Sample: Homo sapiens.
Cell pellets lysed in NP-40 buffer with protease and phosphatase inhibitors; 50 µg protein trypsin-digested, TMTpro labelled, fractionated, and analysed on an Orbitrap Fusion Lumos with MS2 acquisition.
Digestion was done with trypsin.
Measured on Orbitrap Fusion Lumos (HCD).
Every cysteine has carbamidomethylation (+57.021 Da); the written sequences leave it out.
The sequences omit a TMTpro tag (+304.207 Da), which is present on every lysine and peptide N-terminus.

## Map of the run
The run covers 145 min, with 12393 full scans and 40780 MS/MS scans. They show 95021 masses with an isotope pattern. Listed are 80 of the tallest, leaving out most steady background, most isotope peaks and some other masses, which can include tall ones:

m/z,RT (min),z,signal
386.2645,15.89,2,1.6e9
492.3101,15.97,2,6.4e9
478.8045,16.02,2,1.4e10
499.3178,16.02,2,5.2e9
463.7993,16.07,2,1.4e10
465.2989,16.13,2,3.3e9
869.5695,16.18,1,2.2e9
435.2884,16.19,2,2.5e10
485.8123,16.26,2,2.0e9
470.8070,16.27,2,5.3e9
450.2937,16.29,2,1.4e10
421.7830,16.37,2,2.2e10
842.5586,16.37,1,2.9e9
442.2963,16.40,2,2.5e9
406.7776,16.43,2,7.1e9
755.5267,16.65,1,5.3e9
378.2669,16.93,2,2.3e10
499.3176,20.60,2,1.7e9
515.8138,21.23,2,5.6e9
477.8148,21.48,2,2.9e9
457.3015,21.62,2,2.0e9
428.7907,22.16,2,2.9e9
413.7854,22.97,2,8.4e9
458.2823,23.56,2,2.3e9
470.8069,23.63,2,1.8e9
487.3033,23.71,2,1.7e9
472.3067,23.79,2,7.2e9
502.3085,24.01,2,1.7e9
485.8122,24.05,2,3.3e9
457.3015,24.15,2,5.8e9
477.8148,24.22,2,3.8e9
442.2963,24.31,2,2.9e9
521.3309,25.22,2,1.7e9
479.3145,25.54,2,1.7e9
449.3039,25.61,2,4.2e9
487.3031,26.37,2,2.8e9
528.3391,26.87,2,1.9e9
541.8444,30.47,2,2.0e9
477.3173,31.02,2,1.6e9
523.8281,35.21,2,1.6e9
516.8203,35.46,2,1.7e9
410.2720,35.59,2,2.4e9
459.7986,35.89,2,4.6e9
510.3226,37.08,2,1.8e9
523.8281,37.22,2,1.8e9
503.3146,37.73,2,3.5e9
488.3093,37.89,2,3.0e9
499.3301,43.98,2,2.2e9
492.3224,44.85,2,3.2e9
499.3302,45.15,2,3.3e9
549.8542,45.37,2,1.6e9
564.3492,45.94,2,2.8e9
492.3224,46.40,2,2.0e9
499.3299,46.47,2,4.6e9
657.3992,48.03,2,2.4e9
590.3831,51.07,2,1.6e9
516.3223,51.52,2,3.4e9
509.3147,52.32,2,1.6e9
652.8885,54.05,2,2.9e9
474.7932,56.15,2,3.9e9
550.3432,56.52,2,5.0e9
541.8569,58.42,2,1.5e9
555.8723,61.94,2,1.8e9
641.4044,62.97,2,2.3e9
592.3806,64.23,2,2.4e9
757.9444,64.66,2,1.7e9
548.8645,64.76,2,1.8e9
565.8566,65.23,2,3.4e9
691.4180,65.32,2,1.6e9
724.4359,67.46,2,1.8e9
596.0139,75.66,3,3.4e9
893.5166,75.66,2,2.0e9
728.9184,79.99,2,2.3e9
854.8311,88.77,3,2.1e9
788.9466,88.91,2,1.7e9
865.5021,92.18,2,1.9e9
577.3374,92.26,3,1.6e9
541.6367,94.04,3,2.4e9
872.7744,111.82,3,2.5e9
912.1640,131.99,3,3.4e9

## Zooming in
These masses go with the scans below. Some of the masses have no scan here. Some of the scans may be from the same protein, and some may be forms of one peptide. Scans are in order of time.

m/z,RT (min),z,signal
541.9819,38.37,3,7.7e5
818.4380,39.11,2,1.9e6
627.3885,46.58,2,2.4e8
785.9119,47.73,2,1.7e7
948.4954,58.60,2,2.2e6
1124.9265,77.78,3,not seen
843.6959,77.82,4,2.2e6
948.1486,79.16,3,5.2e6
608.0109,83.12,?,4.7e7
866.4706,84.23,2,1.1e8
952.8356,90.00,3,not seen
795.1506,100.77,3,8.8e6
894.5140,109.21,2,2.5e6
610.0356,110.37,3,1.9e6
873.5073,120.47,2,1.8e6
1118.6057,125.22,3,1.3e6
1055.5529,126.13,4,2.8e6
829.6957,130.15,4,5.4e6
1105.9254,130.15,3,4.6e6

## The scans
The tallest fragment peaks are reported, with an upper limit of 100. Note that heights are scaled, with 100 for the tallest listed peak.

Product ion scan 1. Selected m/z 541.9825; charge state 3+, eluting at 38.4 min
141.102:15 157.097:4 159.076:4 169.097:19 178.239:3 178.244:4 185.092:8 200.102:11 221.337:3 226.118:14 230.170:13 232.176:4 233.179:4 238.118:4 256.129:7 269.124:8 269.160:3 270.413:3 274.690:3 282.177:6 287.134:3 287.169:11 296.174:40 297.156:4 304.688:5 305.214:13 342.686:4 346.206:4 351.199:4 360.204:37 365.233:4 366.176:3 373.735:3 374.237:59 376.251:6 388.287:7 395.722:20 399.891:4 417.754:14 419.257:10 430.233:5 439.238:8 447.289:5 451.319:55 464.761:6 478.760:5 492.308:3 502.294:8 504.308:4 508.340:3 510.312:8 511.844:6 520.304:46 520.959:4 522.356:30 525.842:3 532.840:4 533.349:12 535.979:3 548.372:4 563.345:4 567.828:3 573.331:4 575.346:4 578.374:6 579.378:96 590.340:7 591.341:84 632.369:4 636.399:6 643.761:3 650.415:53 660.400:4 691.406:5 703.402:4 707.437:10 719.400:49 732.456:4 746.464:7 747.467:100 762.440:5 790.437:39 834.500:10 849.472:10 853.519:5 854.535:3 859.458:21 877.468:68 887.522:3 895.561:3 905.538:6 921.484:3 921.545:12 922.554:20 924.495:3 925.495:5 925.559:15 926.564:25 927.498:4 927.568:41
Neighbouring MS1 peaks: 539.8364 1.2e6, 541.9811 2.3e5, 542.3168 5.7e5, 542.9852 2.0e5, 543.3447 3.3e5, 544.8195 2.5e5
Identified fragments: int(PA-CO) (141.102); int(SP-CO) (157.097); int(AS) (159.076); int(PA) (169.097); int(SP) (185.092); int(AQ) (200.102); int(PAG) (226.118); int(ASP-H2O) (238.118); int(ASP) (256.129); int(QAS-H2O) (269.124); int(QAS) (287.134); int(PAGA) (297.156); cleaved tag (305.214); y5++ (374.237); y6++ (417.754); b1 (419.257); y1 (451.319); a2 (492.308); b2-H2O (502.294); b2 (520.304); y2 (522.356); p-H2O+++ (535.979); a3 (563.345); b3-H2O (573.331); y3 (579.378); b3 (591.341); y4 (650.415); a4 (691.406); b4 (719.400); y5 (747.467); a5 (762.440); b5 (790.437); y6 (834.500); a6 (849.472); b6-H2O (859.458); b6 (877.468); y7-H2O (887.522); y7 (905.538)
Leading candidate: NTAQASPAGAK (very high)

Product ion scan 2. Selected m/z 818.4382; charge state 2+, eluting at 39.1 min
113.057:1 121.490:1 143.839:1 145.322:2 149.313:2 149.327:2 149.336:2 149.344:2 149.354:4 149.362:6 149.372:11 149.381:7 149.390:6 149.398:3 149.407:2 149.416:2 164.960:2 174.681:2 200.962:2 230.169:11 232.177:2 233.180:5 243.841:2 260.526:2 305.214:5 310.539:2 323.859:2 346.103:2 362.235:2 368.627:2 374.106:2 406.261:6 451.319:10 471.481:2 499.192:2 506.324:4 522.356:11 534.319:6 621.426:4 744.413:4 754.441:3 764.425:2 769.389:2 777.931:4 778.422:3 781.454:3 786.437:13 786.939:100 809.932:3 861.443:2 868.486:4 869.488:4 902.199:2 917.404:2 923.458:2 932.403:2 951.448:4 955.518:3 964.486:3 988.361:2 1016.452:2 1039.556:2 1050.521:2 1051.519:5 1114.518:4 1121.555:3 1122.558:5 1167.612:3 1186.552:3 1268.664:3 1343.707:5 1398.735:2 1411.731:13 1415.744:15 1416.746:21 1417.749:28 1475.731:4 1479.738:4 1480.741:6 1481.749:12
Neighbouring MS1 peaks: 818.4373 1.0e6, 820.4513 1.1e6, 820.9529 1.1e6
Identified fragments: cleaved tag (305.214); b1 (406.261); y1 (451.319); a2 (506.324); y2 (522.356); b2 (534.319); y3 (621.426); y4-NH3 (764.425); y4 (781.454); p-CH4SO++ (786.437); y5 (868.486); y5 iso1 (869.488); b6-CH4SO (951.448); y6 (955.518); b7-CH4SO (1050.521); b7 (1114.518); b8-CH4SO (1121.555)
Leading candidate: TQM(ox)SSCVAK (high)

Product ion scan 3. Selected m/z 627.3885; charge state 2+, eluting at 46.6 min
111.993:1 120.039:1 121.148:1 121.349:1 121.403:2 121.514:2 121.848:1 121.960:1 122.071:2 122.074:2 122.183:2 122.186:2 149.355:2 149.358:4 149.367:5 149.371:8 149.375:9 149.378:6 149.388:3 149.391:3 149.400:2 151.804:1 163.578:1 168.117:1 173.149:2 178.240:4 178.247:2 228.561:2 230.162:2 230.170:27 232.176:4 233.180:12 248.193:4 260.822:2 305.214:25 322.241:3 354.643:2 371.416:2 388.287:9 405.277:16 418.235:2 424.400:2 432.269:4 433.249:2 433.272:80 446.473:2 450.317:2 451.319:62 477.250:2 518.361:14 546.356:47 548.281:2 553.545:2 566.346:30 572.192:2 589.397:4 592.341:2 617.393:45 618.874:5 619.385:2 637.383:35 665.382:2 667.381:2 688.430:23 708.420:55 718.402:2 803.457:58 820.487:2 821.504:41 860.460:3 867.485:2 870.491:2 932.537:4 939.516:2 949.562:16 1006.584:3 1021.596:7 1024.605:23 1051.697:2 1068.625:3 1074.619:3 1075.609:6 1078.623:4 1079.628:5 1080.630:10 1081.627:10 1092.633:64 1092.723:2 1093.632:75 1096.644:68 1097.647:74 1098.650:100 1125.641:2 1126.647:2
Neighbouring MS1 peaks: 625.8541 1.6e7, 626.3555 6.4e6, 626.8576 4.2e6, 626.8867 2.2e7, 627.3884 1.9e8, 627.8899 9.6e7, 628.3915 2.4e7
Identified fragments: cleaved tag (305.214); a2 (405.277); b2 (433.272); y1 (451.319); a3 (518.361); b3 (546.356); y2 (566.346); a4 (589.397); b4 (617.393); p-NH3++ (618.874); y3 (637.383); b5 (688.430); y4 (708.420); b6 (803.457); y5 (821.504)
Leading candidate: AGLAADK (high)

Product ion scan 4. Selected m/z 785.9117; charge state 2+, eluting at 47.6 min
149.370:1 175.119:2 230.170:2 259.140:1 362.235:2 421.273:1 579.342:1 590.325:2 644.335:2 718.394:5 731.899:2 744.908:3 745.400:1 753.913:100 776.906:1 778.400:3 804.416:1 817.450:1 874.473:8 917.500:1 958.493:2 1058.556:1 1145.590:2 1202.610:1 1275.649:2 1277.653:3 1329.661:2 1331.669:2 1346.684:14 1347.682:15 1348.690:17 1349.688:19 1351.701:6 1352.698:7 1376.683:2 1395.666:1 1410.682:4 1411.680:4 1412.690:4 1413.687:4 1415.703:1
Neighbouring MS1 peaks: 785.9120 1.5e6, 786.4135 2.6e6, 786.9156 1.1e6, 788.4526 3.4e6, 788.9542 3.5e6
Identified fragments: y1 (175.119); y2-NH3 (259.140); b1 (362.235); a2 (421.273); y6 (590.325); p-CH4SO++ (753.913); p-H2O++ (776.906); b6-CH4SO (804.416); y8 (817.450); b7-CH4SO (917.500); y11-CH4SO (1058.556); y12-CH4SO (1145.590); b11-H2O (1277.653)
Leading candidate: GSGTM(ox)NLGGSLTR (moderate)

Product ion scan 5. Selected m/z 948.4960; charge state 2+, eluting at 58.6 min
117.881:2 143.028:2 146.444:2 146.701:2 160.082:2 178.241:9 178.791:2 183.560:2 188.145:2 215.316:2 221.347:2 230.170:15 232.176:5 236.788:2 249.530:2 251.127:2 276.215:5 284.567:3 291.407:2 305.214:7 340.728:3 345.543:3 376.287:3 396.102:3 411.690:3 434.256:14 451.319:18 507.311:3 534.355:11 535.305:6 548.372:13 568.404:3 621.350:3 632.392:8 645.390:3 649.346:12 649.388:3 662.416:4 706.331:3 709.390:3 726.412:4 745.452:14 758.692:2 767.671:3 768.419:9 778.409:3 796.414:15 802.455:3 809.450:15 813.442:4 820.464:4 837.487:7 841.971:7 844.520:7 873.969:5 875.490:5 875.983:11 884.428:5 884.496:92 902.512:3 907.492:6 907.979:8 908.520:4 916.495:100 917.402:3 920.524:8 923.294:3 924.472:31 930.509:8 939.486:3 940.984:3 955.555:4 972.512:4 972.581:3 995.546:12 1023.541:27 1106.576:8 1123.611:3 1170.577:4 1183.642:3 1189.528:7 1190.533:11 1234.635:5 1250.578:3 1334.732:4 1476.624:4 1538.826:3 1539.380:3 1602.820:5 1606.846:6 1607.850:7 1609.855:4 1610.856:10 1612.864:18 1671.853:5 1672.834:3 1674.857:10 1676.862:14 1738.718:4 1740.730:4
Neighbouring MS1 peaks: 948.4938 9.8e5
Identified fragments: cleaved tag (305.214); b1 (434.256); y1 (451.319); a2 (507.311); y2-CH4SO (534.355); b2 (535.305); a3 (621.350); b3 (649.346); y3-CH4SO (662.416); y3-NH3 (709.390); y3 (726.412); a4 (768.419); b4-H2O (778.409); b4 (796.414); y4-CH4SO (809.450); y5-CH4SO (908.520); p-CH4SO++ (916.495); b5 (924.472); p-H2O++ (939.486); y5 (972.512); a6 (995.546); b6 (1023.541); b7-CH4SO (1106.576); b7 (1170.577); y7-CH4SO (1183.642); b8-CH4SO (1234.635)
Leading candidate: ETNFQVM(ox)QM(ox)K (very high)

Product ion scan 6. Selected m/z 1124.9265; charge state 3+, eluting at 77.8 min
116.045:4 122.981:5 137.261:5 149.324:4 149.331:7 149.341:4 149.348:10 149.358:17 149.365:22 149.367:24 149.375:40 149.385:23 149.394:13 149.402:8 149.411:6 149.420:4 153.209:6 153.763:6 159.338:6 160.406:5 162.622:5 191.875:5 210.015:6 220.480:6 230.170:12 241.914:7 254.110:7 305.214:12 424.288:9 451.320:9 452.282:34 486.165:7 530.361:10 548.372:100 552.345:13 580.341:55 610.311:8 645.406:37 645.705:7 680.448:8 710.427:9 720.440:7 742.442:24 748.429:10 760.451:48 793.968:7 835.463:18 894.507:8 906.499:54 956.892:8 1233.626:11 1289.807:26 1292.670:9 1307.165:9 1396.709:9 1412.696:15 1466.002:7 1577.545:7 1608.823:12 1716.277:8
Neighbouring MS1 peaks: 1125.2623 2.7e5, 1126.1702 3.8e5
Identified fragments: cleaved tag (305.214); a1 (424.288); y1 (451.320); b1 (452.282); y2-H2O (530.361); y2 (548.372); a2 (552.345); b2 (580.341); y6++ (645.406); a4 (720.440); y4-H2O (742.442); b4 (748.429); y4 (760.451); b5 (835.463); b6 (906.499); y17++ (1233.626); y6 (1289.807); y21++ (1396.709); b21++ (1412.696)
Leading candidate: FQPASAPAEDCISSSTEPKPDPK selected as M+1 (high)

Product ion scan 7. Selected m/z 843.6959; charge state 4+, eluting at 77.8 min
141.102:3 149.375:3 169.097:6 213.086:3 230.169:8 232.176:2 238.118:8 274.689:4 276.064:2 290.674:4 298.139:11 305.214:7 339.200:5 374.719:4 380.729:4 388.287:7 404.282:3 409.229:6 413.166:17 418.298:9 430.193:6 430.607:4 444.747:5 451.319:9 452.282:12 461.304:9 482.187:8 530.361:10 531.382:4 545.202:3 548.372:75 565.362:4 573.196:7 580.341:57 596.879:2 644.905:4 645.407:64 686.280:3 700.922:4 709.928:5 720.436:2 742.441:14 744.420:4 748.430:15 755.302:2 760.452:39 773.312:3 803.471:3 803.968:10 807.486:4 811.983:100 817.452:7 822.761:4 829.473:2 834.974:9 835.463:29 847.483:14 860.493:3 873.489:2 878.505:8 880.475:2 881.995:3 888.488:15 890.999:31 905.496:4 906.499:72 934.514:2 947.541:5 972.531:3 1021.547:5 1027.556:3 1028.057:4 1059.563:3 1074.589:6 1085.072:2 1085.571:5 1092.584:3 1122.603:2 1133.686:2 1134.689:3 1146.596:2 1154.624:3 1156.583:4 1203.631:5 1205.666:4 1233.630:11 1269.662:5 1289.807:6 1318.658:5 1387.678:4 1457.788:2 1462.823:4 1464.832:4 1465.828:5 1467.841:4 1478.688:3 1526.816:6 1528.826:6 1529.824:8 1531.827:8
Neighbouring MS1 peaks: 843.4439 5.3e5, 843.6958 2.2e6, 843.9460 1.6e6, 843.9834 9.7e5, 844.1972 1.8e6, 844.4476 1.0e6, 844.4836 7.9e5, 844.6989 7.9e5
Identified fragments: int(PA-CO) (141.102); int(PA) (169.097); int(PD) (213.086); y2++ (274.689); int(DC) (276.064); int(PAE) (298.139); cleaved tag (305.214); y4++ (380.729); int(PAED) (413.166); y6+++ (430.607); y1 (451.319); b1 (452.282); y2-H2O (530.361); y2 (548.372); int(PAEDC) (573.196); b2 (580.341); y5++ (596.879); y6++ (645.407); int(PAEDCI) (686.280); y7-H2O++ (700.922); y7++ (709.928); a4 (720.436); y4-H2O (742.441); b4 (748.430); y4 (760.452); y9++ (803.968); b5-H2O (817.452); y17+++ (822.761); b5 (835.463); y10++ (847.483); a6 (878.505); y11-H2O++ (881.995); b6-H2O (888.488); y11++ (890.999); b6 (906.499); y12++ (947.541); y13++ (1027.556); y13++ iso1 (1028.057); b8 (1074.589); y14++ (1085.072); y14++ iso1 (1085.571); b9 (1203.631); y17++ (1233.630); y6 (1289.807); b10 (1318.658); b11 (1478.688)
Leading candidate: FQPASAPAEDCISSSTEPKPDPK (very high)

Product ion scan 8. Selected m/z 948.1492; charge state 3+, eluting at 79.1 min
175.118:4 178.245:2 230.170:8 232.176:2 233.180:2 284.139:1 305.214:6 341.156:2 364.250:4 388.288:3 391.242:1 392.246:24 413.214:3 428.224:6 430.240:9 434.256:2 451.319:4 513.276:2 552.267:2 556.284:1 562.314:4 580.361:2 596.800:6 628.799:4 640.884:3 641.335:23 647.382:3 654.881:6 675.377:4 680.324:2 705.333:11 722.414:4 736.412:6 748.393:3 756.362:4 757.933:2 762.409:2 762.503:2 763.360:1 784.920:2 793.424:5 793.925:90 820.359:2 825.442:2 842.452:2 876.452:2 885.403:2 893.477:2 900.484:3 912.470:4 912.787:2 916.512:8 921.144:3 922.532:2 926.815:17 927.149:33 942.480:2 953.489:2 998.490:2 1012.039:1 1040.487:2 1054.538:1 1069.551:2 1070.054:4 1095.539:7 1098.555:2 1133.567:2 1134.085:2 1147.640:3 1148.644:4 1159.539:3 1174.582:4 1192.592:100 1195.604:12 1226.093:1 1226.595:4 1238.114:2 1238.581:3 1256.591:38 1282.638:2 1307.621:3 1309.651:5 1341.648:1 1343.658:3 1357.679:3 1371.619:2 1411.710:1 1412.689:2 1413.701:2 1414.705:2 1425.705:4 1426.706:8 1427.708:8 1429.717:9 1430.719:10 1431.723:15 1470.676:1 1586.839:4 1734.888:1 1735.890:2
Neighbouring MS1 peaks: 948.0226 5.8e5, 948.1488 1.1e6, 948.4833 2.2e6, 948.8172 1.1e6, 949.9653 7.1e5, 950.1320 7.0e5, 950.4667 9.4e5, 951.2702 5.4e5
Identified fragments: y1 (175.118); cleaved tag (305.214); a1 (364.250); b1 (392.246); y4-NH3 (413.214); y4 (430.240); y5-CH4SO (513.276); int(PPLED) (552.267); y12-CH4SO++ (596.800); y12++ (628.799); y7-CH4SO (641.335); a3 (647.382); b6++ (654.881); b3 (675.377); y7 (705.333); b7++ (736.412); y8-CH4SO (756.362); b4 (762.409); b8-H2O++ (784.920); b8++ (793.925); y8 (820.359); int(NKYD) (825.442); b9++ (842.452); b5 (876.452); y9-CH4SO (885.403); p-CH4SO+++ (926.815); p-CH4SO+++ iso1 (927.149); p-NH3+++ (942.480); y10-CH4SO (998.490); b12++ (1012.039); b13++ (1069.551); b13++ iso1 (1070.054); y11-CH4SO (1095.539); y11 (1159.539); y12-CH4SO (1192.592); y19++ (1226.093); y19++ iso1 (1226.595); y12-H2O (1238.581); y12 (1256.591); y13-CH4SO (1307.621); y13 (1371.619); y14-CH4SO (1470.676); b8 (1586.839)
Leading candidate: SPWSNKYDPPLEDGAM(ox)PSAR (very high)

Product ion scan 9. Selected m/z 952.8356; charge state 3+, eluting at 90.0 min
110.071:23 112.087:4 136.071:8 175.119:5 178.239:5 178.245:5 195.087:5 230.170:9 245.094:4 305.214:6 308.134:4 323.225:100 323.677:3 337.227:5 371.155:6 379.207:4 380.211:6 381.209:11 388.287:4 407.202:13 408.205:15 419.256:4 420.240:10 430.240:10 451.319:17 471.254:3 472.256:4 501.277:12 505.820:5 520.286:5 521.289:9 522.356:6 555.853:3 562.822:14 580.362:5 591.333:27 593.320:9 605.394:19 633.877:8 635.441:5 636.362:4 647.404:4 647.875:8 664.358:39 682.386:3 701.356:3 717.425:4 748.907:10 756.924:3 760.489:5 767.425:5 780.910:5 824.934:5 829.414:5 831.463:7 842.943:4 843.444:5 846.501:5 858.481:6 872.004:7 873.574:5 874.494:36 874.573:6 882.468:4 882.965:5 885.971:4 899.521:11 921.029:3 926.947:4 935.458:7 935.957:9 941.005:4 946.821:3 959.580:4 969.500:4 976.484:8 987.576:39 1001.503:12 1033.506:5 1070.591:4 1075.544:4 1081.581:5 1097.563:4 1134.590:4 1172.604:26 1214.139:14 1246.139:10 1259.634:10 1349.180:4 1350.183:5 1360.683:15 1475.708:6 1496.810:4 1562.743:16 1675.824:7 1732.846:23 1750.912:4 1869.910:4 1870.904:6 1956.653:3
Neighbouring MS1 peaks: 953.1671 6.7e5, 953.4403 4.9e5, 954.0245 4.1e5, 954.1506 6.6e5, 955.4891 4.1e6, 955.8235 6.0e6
Identified fragments: imm. H (110.071); imm. R-NH3 (112.087); y1 (175.119); int(HG) (195.087); cleaved tag (305.214); y4 (430.240); int(PVFQ) (472.256); y5 (501.277); b8++ (562.822); b9++ (591.333); b3 (593.320); a4 (636.362); b10++ (647.875); b4 (664.358); b11-H2O++ (682.386); y7 (701.356); b12++ (748.907); y8 (829.414); b14++ (842.943); b14++ iso1 (843.444); a6 (846.501); b6 (874.494); b15-H2O++ (882.468); b15-NH3++ (882.965); y18-NH3++ (926.947); y18++ (935.458); y18++ iso1 (935.957); b16++ (941.005); p-H2O+++ (946.821); a7 (959.580); y9 (976.484); b7 (987.576); y10 (1075.544); y11 (1172.604); y12 (1259.634); y13 (1360.683); y14 (1475.708); b12 (1496.810); y15 (1562.743); y16 (1675.824); y17 (1732.846); y18 (1869.910); y18 iso1 (1870.904)
Leading candidate: SNSAPLIHGLSDTSPVFQAEAPSAR (very high)

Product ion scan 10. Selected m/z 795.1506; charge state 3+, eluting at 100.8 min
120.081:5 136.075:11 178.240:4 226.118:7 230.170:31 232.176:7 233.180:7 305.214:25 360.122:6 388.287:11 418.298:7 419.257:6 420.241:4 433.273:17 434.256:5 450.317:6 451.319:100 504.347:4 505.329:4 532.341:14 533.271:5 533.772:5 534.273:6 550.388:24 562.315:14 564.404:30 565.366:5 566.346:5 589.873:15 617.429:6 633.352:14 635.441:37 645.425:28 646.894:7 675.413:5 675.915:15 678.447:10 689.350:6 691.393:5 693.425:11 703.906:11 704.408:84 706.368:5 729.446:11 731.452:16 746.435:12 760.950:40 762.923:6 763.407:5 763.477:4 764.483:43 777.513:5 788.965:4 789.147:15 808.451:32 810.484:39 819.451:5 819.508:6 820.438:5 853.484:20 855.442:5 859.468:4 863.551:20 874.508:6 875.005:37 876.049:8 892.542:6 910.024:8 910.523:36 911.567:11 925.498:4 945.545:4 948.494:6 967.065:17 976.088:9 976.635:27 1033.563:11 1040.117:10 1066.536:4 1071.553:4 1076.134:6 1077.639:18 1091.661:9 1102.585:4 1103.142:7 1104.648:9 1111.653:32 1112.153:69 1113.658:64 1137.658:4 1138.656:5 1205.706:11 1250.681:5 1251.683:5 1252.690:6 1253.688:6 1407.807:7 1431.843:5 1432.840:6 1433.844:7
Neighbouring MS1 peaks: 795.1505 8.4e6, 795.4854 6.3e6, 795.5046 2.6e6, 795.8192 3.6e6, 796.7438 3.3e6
Identified fragments: cleaved tag (305.214); b1 (433.273); y1 (451.319); b2 (562.315); y2 (564.404); b5++ (589.873); y3-H2O (617.429); b3 (633.352); y3 (635.441); b6++ (646.894); b7++ (704.408); b4 (746.435); b8++ (760.950); y4 (764.483); p-H2O+++ (789.147); b9++ (810.484); y9++ (819.508); y5 (863.551); b10++ (875.005); y10++ (876.049); b11++ (910.523); y11++ (911.567); b12++ (967.065); y12++ (976.088); y6 (976.635); y7 (1091.661); y8 (1205.706); b7 (1407.807)
Leading candidate: QEALKNDLVEALK (very high)

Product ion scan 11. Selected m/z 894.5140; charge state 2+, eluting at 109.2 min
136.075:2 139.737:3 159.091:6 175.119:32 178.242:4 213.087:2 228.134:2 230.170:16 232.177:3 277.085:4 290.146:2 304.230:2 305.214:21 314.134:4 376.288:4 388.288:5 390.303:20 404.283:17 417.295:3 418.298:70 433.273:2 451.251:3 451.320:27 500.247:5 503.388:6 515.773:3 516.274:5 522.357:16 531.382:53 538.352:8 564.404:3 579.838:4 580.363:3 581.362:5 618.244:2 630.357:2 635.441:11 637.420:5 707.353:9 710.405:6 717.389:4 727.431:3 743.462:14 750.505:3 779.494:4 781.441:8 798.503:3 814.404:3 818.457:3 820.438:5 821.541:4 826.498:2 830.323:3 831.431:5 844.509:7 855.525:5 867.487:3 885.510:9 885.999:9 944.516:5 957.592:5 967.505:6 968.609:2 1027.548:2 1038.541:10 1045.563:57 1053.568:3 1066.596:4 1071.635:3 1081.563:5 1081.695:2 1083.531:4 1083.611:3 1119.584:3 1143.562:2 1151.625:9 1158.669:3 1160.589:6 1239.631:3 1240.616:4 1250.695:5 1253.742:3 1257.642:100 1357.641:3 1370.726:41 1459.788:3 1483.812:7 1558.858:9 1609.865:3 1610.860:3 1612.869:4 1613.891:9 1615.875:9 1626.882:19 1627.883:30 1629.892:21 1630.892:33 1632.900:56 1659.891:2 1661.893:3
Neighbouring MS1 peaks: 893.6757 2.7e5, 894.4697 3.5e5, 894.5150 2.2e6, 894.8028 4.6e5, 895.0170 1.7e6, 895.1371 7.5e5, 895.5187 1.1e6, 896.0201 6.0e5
Identified fragments: y1 (175.119); int(PD) (213.087); int(IN) (228.134); y2 (290.146); cleaved tag (305.214); int(PDT) (314.134); a1 (390.303); b1 (418.298); y4-NH3 (500.247); a2 (503.388); b2 (531.382); y5 (630.357); y6 (717.389); b4 (743.462); y7-NH3 (814.404); b5-H2O (826.498); y7 (831.431); b5 (844.509); p-H2O++ (885.510); p-NH3++ (885.999); y8 (944.516); b6 (957.592); y9-H2O (1027.548); y9 (1045.563); b7 (1071.635); y10-NH3 (1143.562); b8 (1158.669); y10 (1160.589); y11-H2O (1239.631); y11-NH3 (1240.616); b9-H2O (1253.742); y11 (1257.642); y12 (1370.726)
Leading candidate: LLPDTINSINLDR (very high)

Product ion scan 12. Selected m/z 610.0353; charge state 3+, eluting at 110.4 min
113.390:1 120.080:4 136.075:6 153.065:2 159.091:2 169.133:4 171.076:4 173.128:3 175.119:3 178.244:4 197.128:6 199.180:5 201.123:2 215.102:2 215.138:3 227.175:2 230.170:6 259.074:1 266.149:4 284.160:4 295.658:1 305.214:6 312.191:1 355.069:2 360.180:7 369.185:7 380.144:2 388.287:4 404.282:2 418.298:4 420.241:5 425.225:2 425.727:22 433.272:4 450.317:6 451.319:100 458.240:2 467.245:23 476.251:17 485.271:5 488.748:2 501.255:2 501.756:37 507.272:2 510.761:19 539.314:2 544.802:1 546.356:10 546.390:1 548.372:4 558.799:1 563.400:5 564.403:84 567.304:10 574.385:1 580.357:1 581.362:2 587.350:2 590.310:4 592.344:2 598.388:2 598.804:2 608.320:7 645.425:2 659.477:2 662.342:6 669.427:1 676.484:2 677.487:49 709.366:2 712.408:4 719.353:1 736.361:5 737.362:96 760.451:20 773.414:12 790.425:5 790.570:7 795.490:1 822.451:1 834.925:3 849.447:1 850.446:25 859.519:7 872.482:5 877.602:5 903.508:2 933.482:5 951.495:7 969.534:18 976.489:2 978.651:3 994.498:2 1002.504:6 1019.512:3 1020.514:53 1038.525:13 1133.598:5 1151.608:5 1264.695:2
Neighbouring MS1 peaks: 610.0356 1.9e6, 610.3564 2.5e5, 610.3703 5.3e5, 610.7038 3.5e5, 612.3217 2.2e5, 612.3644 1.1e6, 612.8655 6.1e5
Identified fragments: int(SI-CO) (173.128); int(IT-H2O) (197.128); int(IL-CO) (199.180); int(SI) (201.123); int(IT) (215.138); int(IL) (227.175); cleaved tag (305.214); b1 (420.241); y1 (451.319); b2 (507.272); y2-H2O (546.390); y2 (564.403); b3-H2O (590.310); b3 (608.320); y3-H2O (659.477); y3 (677.487); a4 (709.366); b4-H2O (719.353); b4 (737.362); y4 (790.570); a5 (822.451); b5 (850.446); y5 (877.602); b6-H2O (933.482); b6 (951.495); y6 (978.651); b7-H2O (1020.514); b7 (1038.525); b8-H2O (1133.598); b8 (1151.608); b9 (1264.695)
Leading candidate: DSTEITSILLK (very high)

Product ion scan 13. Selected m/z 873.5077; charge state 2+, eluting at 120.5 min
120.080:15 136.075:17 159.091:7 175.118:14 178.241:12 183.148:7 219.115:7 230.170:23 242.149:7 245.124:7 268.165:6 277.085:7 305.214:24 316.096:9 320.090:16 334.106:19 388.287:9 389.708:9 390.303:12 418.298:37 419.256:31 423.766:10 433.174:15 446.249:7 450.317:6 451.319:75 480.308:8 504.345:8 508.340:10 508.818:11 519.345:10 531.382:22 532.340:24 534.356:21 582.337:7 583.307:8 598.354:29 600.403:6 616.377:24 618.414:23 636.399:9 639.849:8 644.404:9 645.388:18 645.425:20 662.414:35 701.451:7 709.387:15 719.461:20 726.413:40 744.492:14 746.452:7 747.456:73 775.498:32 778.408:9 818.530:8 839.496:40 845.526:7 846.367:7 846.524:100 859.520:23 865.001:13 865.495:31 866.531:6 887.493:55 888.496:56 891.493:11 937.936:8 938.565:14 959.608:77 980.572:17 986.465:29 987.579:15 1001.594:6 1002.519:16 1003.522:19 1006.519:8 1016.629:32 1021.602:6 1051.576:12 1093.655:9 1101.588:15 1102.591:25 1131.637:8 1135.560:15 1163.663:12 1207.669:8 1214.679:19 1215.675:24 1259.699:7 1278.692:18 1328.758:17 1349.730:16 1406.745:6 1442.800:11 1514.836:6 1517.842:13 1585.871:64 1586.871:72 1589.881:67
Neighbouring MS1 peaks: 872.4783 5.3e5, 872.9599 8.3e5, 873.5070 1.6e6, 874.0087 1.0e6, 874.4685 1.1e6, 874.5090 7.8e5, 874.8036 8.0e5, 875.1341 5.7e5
Identified fragments: y1 (175.118); y2-NH3 (245.124); cleaved tag (305.214); b1 (419.256); a2 (504.345); b2 (532.340); y6 (616.377); b3 (645.425); b4 (744.492); b5 (859.520); p-NH3++ (865.001); y9 (887.493); y9 iso1 (888.496); b7 (1001.594); y10 (1002.519); y10 iso1 (1003.522); y11 (1101.588); y12 (1214.679); y12 iso1 (1215.675)
Leading candidate: NLLVDAAEAGLLSR (high)

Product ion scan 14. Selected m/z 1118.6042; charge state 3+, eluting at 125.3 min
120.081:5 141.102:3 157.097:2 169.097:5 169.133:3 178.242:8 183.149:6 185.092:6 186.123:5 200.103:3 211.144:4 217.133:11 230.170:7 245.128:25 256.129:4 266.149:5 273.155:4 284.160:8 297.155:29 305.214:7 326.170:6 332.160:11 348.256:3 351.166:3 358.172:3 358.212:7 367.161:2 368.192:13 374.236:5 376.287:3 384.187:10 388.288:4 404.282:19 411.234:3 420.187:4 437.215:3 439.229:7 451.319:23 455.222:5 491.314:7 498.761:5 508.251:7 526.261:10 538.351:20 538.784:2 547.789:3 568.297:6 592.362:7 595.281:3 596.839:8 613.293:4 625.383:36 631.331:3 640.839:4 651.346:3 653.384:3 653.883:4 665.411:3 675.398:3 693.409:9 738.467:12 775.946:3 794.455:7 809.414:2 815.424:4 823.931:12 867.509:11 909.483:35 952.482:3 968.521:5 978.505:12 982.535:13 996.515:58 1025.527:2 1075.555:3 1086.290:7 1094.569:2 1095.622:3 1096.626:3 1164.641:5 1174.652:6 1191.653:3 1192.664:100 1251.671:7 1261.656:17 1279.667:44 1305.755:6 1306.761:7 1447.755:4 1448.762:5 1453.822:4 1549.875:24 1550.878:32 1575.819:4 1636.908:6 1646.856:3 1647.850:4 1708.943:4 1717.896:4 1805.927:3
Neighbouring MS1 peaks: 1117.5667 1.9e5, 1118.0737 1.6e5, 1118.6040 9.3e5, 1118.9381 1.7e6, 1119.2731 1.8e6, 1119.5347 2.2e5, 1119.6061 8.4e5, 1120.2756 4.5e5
Identified fragments: imm. F (120.081); int(PA-CO) (141.102); int(SP-CO) (157.097); int(PA) (169.097); int(IP-CO) (183.149); int(SP) (185.092); int(AQ) (200.103); int(IP) (211.144); int(PF-CO) (217.133); int(PF) (245.128); int(SPA) (256.129); int(SPV-H2O) (266.149); int(SPV) (284.160); int(PAQ) (297.155); cleaved tag (305.214); int(PLD) (326.170); int(SPF) (332.160); int(QAAS) (358.172); int(PFI) (358.212); int(PAQA) (368.192); a1 (376.287); int(SPAQ) (384.187); b1 (404.282); int(PAQAA) (439.229); y1 (451.319); b2 (491.314); int(PAQAAS) (526.261); y2 (538.351); int(PLDEL) (568.297); b3 (592.362); y8++ (596.839); y3 (625.383); y9++ (653.384); y9++ iso1 (653.883); a4 (665.411); b4-H2O (675.398); b4 (693.409); y4 (738.467); b5 (794.455); y5 (867.509); b6 (909.483); a7 (968.521); b7-H2O (978.505); y6 (982.535); b7 (996.515); b8-H2O (1075.555); y7 (1095.622); y7 iso1 (1096.626); y8-H2O (1174.652); y8 (1192.664); a10 (1251.671); b10-H2O (1261.656); b10 (1279.667); y9 (1305.755); y9 iso1 (1306.761); b12 (1447.755); b12 iso1 (1448.762); y11 (1549.875); y11 iso1 (1550.878); b13 (1575.819); y12 (1636.908); b14 (1646.856); b14 iso1 (1647.850); b15 (1717.896)
Leading candidate: VSTTTDSPVSPAQAASPFIPLDELSSK (very high)

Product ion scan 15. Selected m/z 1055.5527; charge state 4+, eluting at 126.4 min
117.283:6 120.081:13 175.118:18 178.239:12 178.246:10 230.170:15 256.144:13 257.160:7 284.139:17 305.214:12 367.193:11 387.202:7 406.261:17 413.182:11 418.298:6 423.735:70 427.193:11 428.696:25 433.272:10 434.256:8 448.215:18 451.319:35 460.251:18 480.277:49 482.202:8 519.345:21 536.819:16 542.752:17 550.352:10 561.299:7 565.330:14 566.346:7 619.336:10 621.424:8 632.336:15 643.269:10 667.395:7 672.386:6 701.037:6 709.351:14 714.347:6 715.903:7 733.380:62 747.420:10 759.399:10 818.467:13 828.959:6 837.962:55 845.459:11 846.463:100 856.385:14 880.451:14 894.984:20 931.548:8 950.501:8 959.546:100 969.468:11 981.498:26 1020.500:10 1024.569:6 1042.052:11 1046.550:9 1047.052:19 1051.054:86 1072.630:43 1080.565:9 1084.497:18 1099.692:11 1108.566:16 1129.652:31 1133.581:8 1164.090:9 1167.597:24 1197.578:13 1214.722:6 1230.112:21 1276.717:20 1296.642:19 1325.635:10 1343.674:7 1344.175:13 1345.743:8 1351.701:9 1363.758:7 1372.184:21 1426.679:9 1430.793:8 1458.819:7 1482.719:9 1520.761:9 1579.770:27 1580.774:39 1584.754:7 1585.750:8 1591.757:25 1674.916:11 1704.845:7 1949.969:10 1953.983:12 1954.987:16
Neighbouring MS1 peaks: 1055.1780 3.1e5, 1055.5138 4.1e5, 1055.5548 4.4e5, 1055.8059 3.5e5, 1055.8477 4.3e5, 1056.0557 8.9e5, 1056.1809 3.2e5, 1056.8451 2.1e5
Identified fragments: imm. F (120.081); cleaved tag (305.214); int(PSQN) (427.193); b1 (433.272); y1 (451.319); y4++ (550.352); y2 (566.346); b3 (619.336); y3 (667.395); y6++ (672.386); y13+++ (701.037); y7++ (715.903); b4 (733.380); a5 (818.467); y9-H2O++ (828.959); y9++ (837.962); b5 (846.463); y10++ (894.984); a6 (931.548); y11-NH3++ (950.501); b6 (959.546); y13-H2O++ (1042.052); y13++ (1051.054); b7 (1072.630); y4 (1099.692); y14++ (1108.566); b8 (1129.652); y15-NH3++ (1164.090); y5 (1214.722); y16++ (1230.112); b9 (1276.717); y19++ (1343.674); y19++ iso1 (1344.175); b10-H2O (1345.743); b10 (1363.758); y20++ (1372.184); y7 (1430.793); b11-H2O (1458.819); y9 (1674.916)
Leading candidate: QGENLILGFSIGGGIDQDPSQNPFSEDKTDK (very high)
Likely co-fragmented peptide: EM(ox)QM(ox)IDLQTGTPWESVTFTALGTDR, 3+, precursor 1055.18. Ions: y1 (175.118); y4 (448.215); y5 (561.299); y6 (632.336); b3 (709.351); b4 (856.385); y8 (880.451); b5 (969.468); y9 (981.498); y10 (1080.565); b6 (1084.497); y11 (1167.597); b7 (1197.578); y12 (1296.642); b8 (1325.635); b9 (1426.679); y13 (1482.719); y14 (1579.770); b11 (1584.754)

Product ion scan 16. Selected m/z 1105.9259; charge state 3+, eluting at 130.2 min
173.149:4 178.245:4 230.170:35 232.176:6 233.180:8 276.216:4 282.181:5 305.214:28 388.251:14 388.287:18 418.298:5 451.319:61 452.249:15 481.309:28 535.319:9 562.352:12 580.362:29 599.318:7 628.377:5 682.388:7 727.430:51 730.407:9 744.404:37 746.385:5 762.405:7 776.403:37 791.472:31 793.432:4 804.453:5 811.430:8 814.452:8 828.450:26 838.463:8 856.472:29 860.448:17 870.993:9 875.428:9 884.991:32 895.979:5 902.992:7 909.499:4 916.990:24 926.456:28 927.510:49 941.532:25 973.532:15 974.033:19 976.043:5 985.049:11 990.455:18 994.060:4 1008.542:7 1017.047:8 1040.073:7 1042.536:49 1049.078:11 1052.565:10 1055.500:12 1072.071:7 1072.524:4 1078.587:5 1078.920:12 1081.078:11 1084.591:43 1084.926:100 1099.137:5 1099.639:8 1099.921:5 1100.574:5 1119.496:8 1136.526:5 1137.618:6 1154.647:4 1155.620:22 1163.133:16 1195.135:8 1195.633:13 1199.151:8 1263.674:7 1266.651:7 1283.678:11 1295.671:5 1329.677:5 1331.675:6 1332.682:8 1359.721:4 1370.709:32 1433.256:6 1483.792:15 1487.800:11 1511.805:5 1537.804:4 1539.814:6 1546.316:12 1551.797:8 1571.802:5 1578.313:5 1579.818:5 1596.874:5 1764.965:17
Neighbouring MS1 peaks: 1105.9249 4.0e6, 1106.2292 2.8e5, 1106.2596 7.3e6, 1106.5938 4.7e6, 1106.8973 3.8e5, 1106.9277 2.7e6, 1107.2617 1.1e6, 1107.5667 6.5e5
Identified fragments: int(PAL) (282.181); cleaved tag (305.214); y1 (451.319); b1 (452.249); b2-CH4SO (535.319); y2-H2O (562.352); y2 (580.362); b2 (599.318); b3-CH4SO (682.388); y3 (727.430); b3 (746.385); b7++ (776.403); b4-CH4SO (811.430); y4-H2O (838.463); y4 (856.472); b9++ (860.448); b4 (875.428); y5-H2O (909.499); b10++ (916.990); b5-CH4SO (926.456); y5 (927.510); b11++ (973.532); b11++ iso1 (974.033); b5 (990.455); b12-NH3++ (1008.542); b12++ (1017.047); y6 (1042.536); b6-CH4SO (1055.500); b13-H2O++ (1072.071); b13++ (1081.078); p-CH4SO+++ (1084.591); p-CH4SO+++ iso1 (1084.926); y14++ (1099.137); y14++ iso1 (1099.639); p-H2O+++ (1099.921); b6 (1119.496); b14++ (1137.618); y15-H2O++ (1154.647); y7 (1155.620); b15++ (1195.135); b15++ iso1 (1195.633); y8-NH3 (1266.651); y8 (1283.678); y9 (1370.709); y10 (1483.792); b7-CH4SO (1487.800); b7 (1551.797); y11 (1596.874); y13 (1764.965)
Leading candidate: M(ox)FFEDEKPALLSQIDAEFEK (very high)

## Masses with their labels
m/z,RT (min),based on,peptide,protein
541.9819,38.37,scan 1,NTAQASPAGAK,PHC2
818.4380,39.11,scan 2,TQM(ox)SSCVAK,CKAP5
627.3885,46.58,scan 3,AGLAADK,CKAP5 (or a close relative)
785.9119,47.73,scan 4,GSGTM(ox)NLGGSLTR (uncertain),"CAPZB, if the peptide is right"
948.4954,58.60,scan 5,ETNFQVM(ox)QM(ox)K,CKAP5
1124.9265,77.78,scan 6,FQPASAPAEDCISSSTEPKPDPK selected as M+1,CKAP5
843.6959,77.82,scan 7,FQPASAPAEDCISSSTEPKPDPK,CKAP5
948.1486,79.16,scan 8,SPWSNKYDPPLEDGAM(ox)PSAR,CAPZB
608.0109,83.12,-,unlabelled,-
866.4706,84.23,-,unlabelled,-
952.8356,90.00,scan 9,SNSAPLIHGLSDTSPVFQAEAPSAR,PABIR1
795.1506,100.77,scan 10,QEALKNDLVEALK,CAPZB
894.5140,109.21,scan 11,LLPDTINSINLDR,CKAP5
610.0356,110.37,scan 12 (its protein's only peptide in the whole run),DSTEITSILLK,HACE1 (rests on one peptide)
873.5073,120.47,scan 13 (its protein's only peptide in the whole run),NLLVDAAEAGLLSR,SYT11 (rests on one peptide)
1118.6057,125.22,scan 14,VSTTTDSPVSPAQAASPFIPLDELSSK,PABIR1
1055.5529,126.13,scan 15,QGENLILGFSIGGGIDQDPSQNPFSEDKTDK,TAX1BP3
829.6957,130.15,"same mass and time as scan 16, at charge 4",M(ox)FFEDEKPALLSQIDAEFEK,CKAP5
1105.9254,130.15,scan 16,M(ox)FFEDEKPALLSQIDAEFEK,CKAP5

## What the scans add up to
- Scans 2, 3, 5, 6, 7, 11 and 16: 6 peptides of Cytoskeleton-associated protein 5 (CKAP5, Q14008). These scans cover residues 505-511, 652-661, 792-811, 1103-1125, 1198-1206 and 1719-1731 of its 2032 residues. 1 of the peptides could also come from a close relative.
- Scans 8 and 10: 2 peptides of F-actin-capping protein subunit beta (CAPZB, P47756). These scans cover residues 73-92 and 255-267 of its 272 residues. Scan 4 may belong here too.
- Scans 9 and 14: 2 peptides of PPP2R1A-PPP2R2A-interacting phosphatase regulator 1 (PABIR1, Q96E09). These scans cover residues 35-59 and 261-287 of its 287 residues.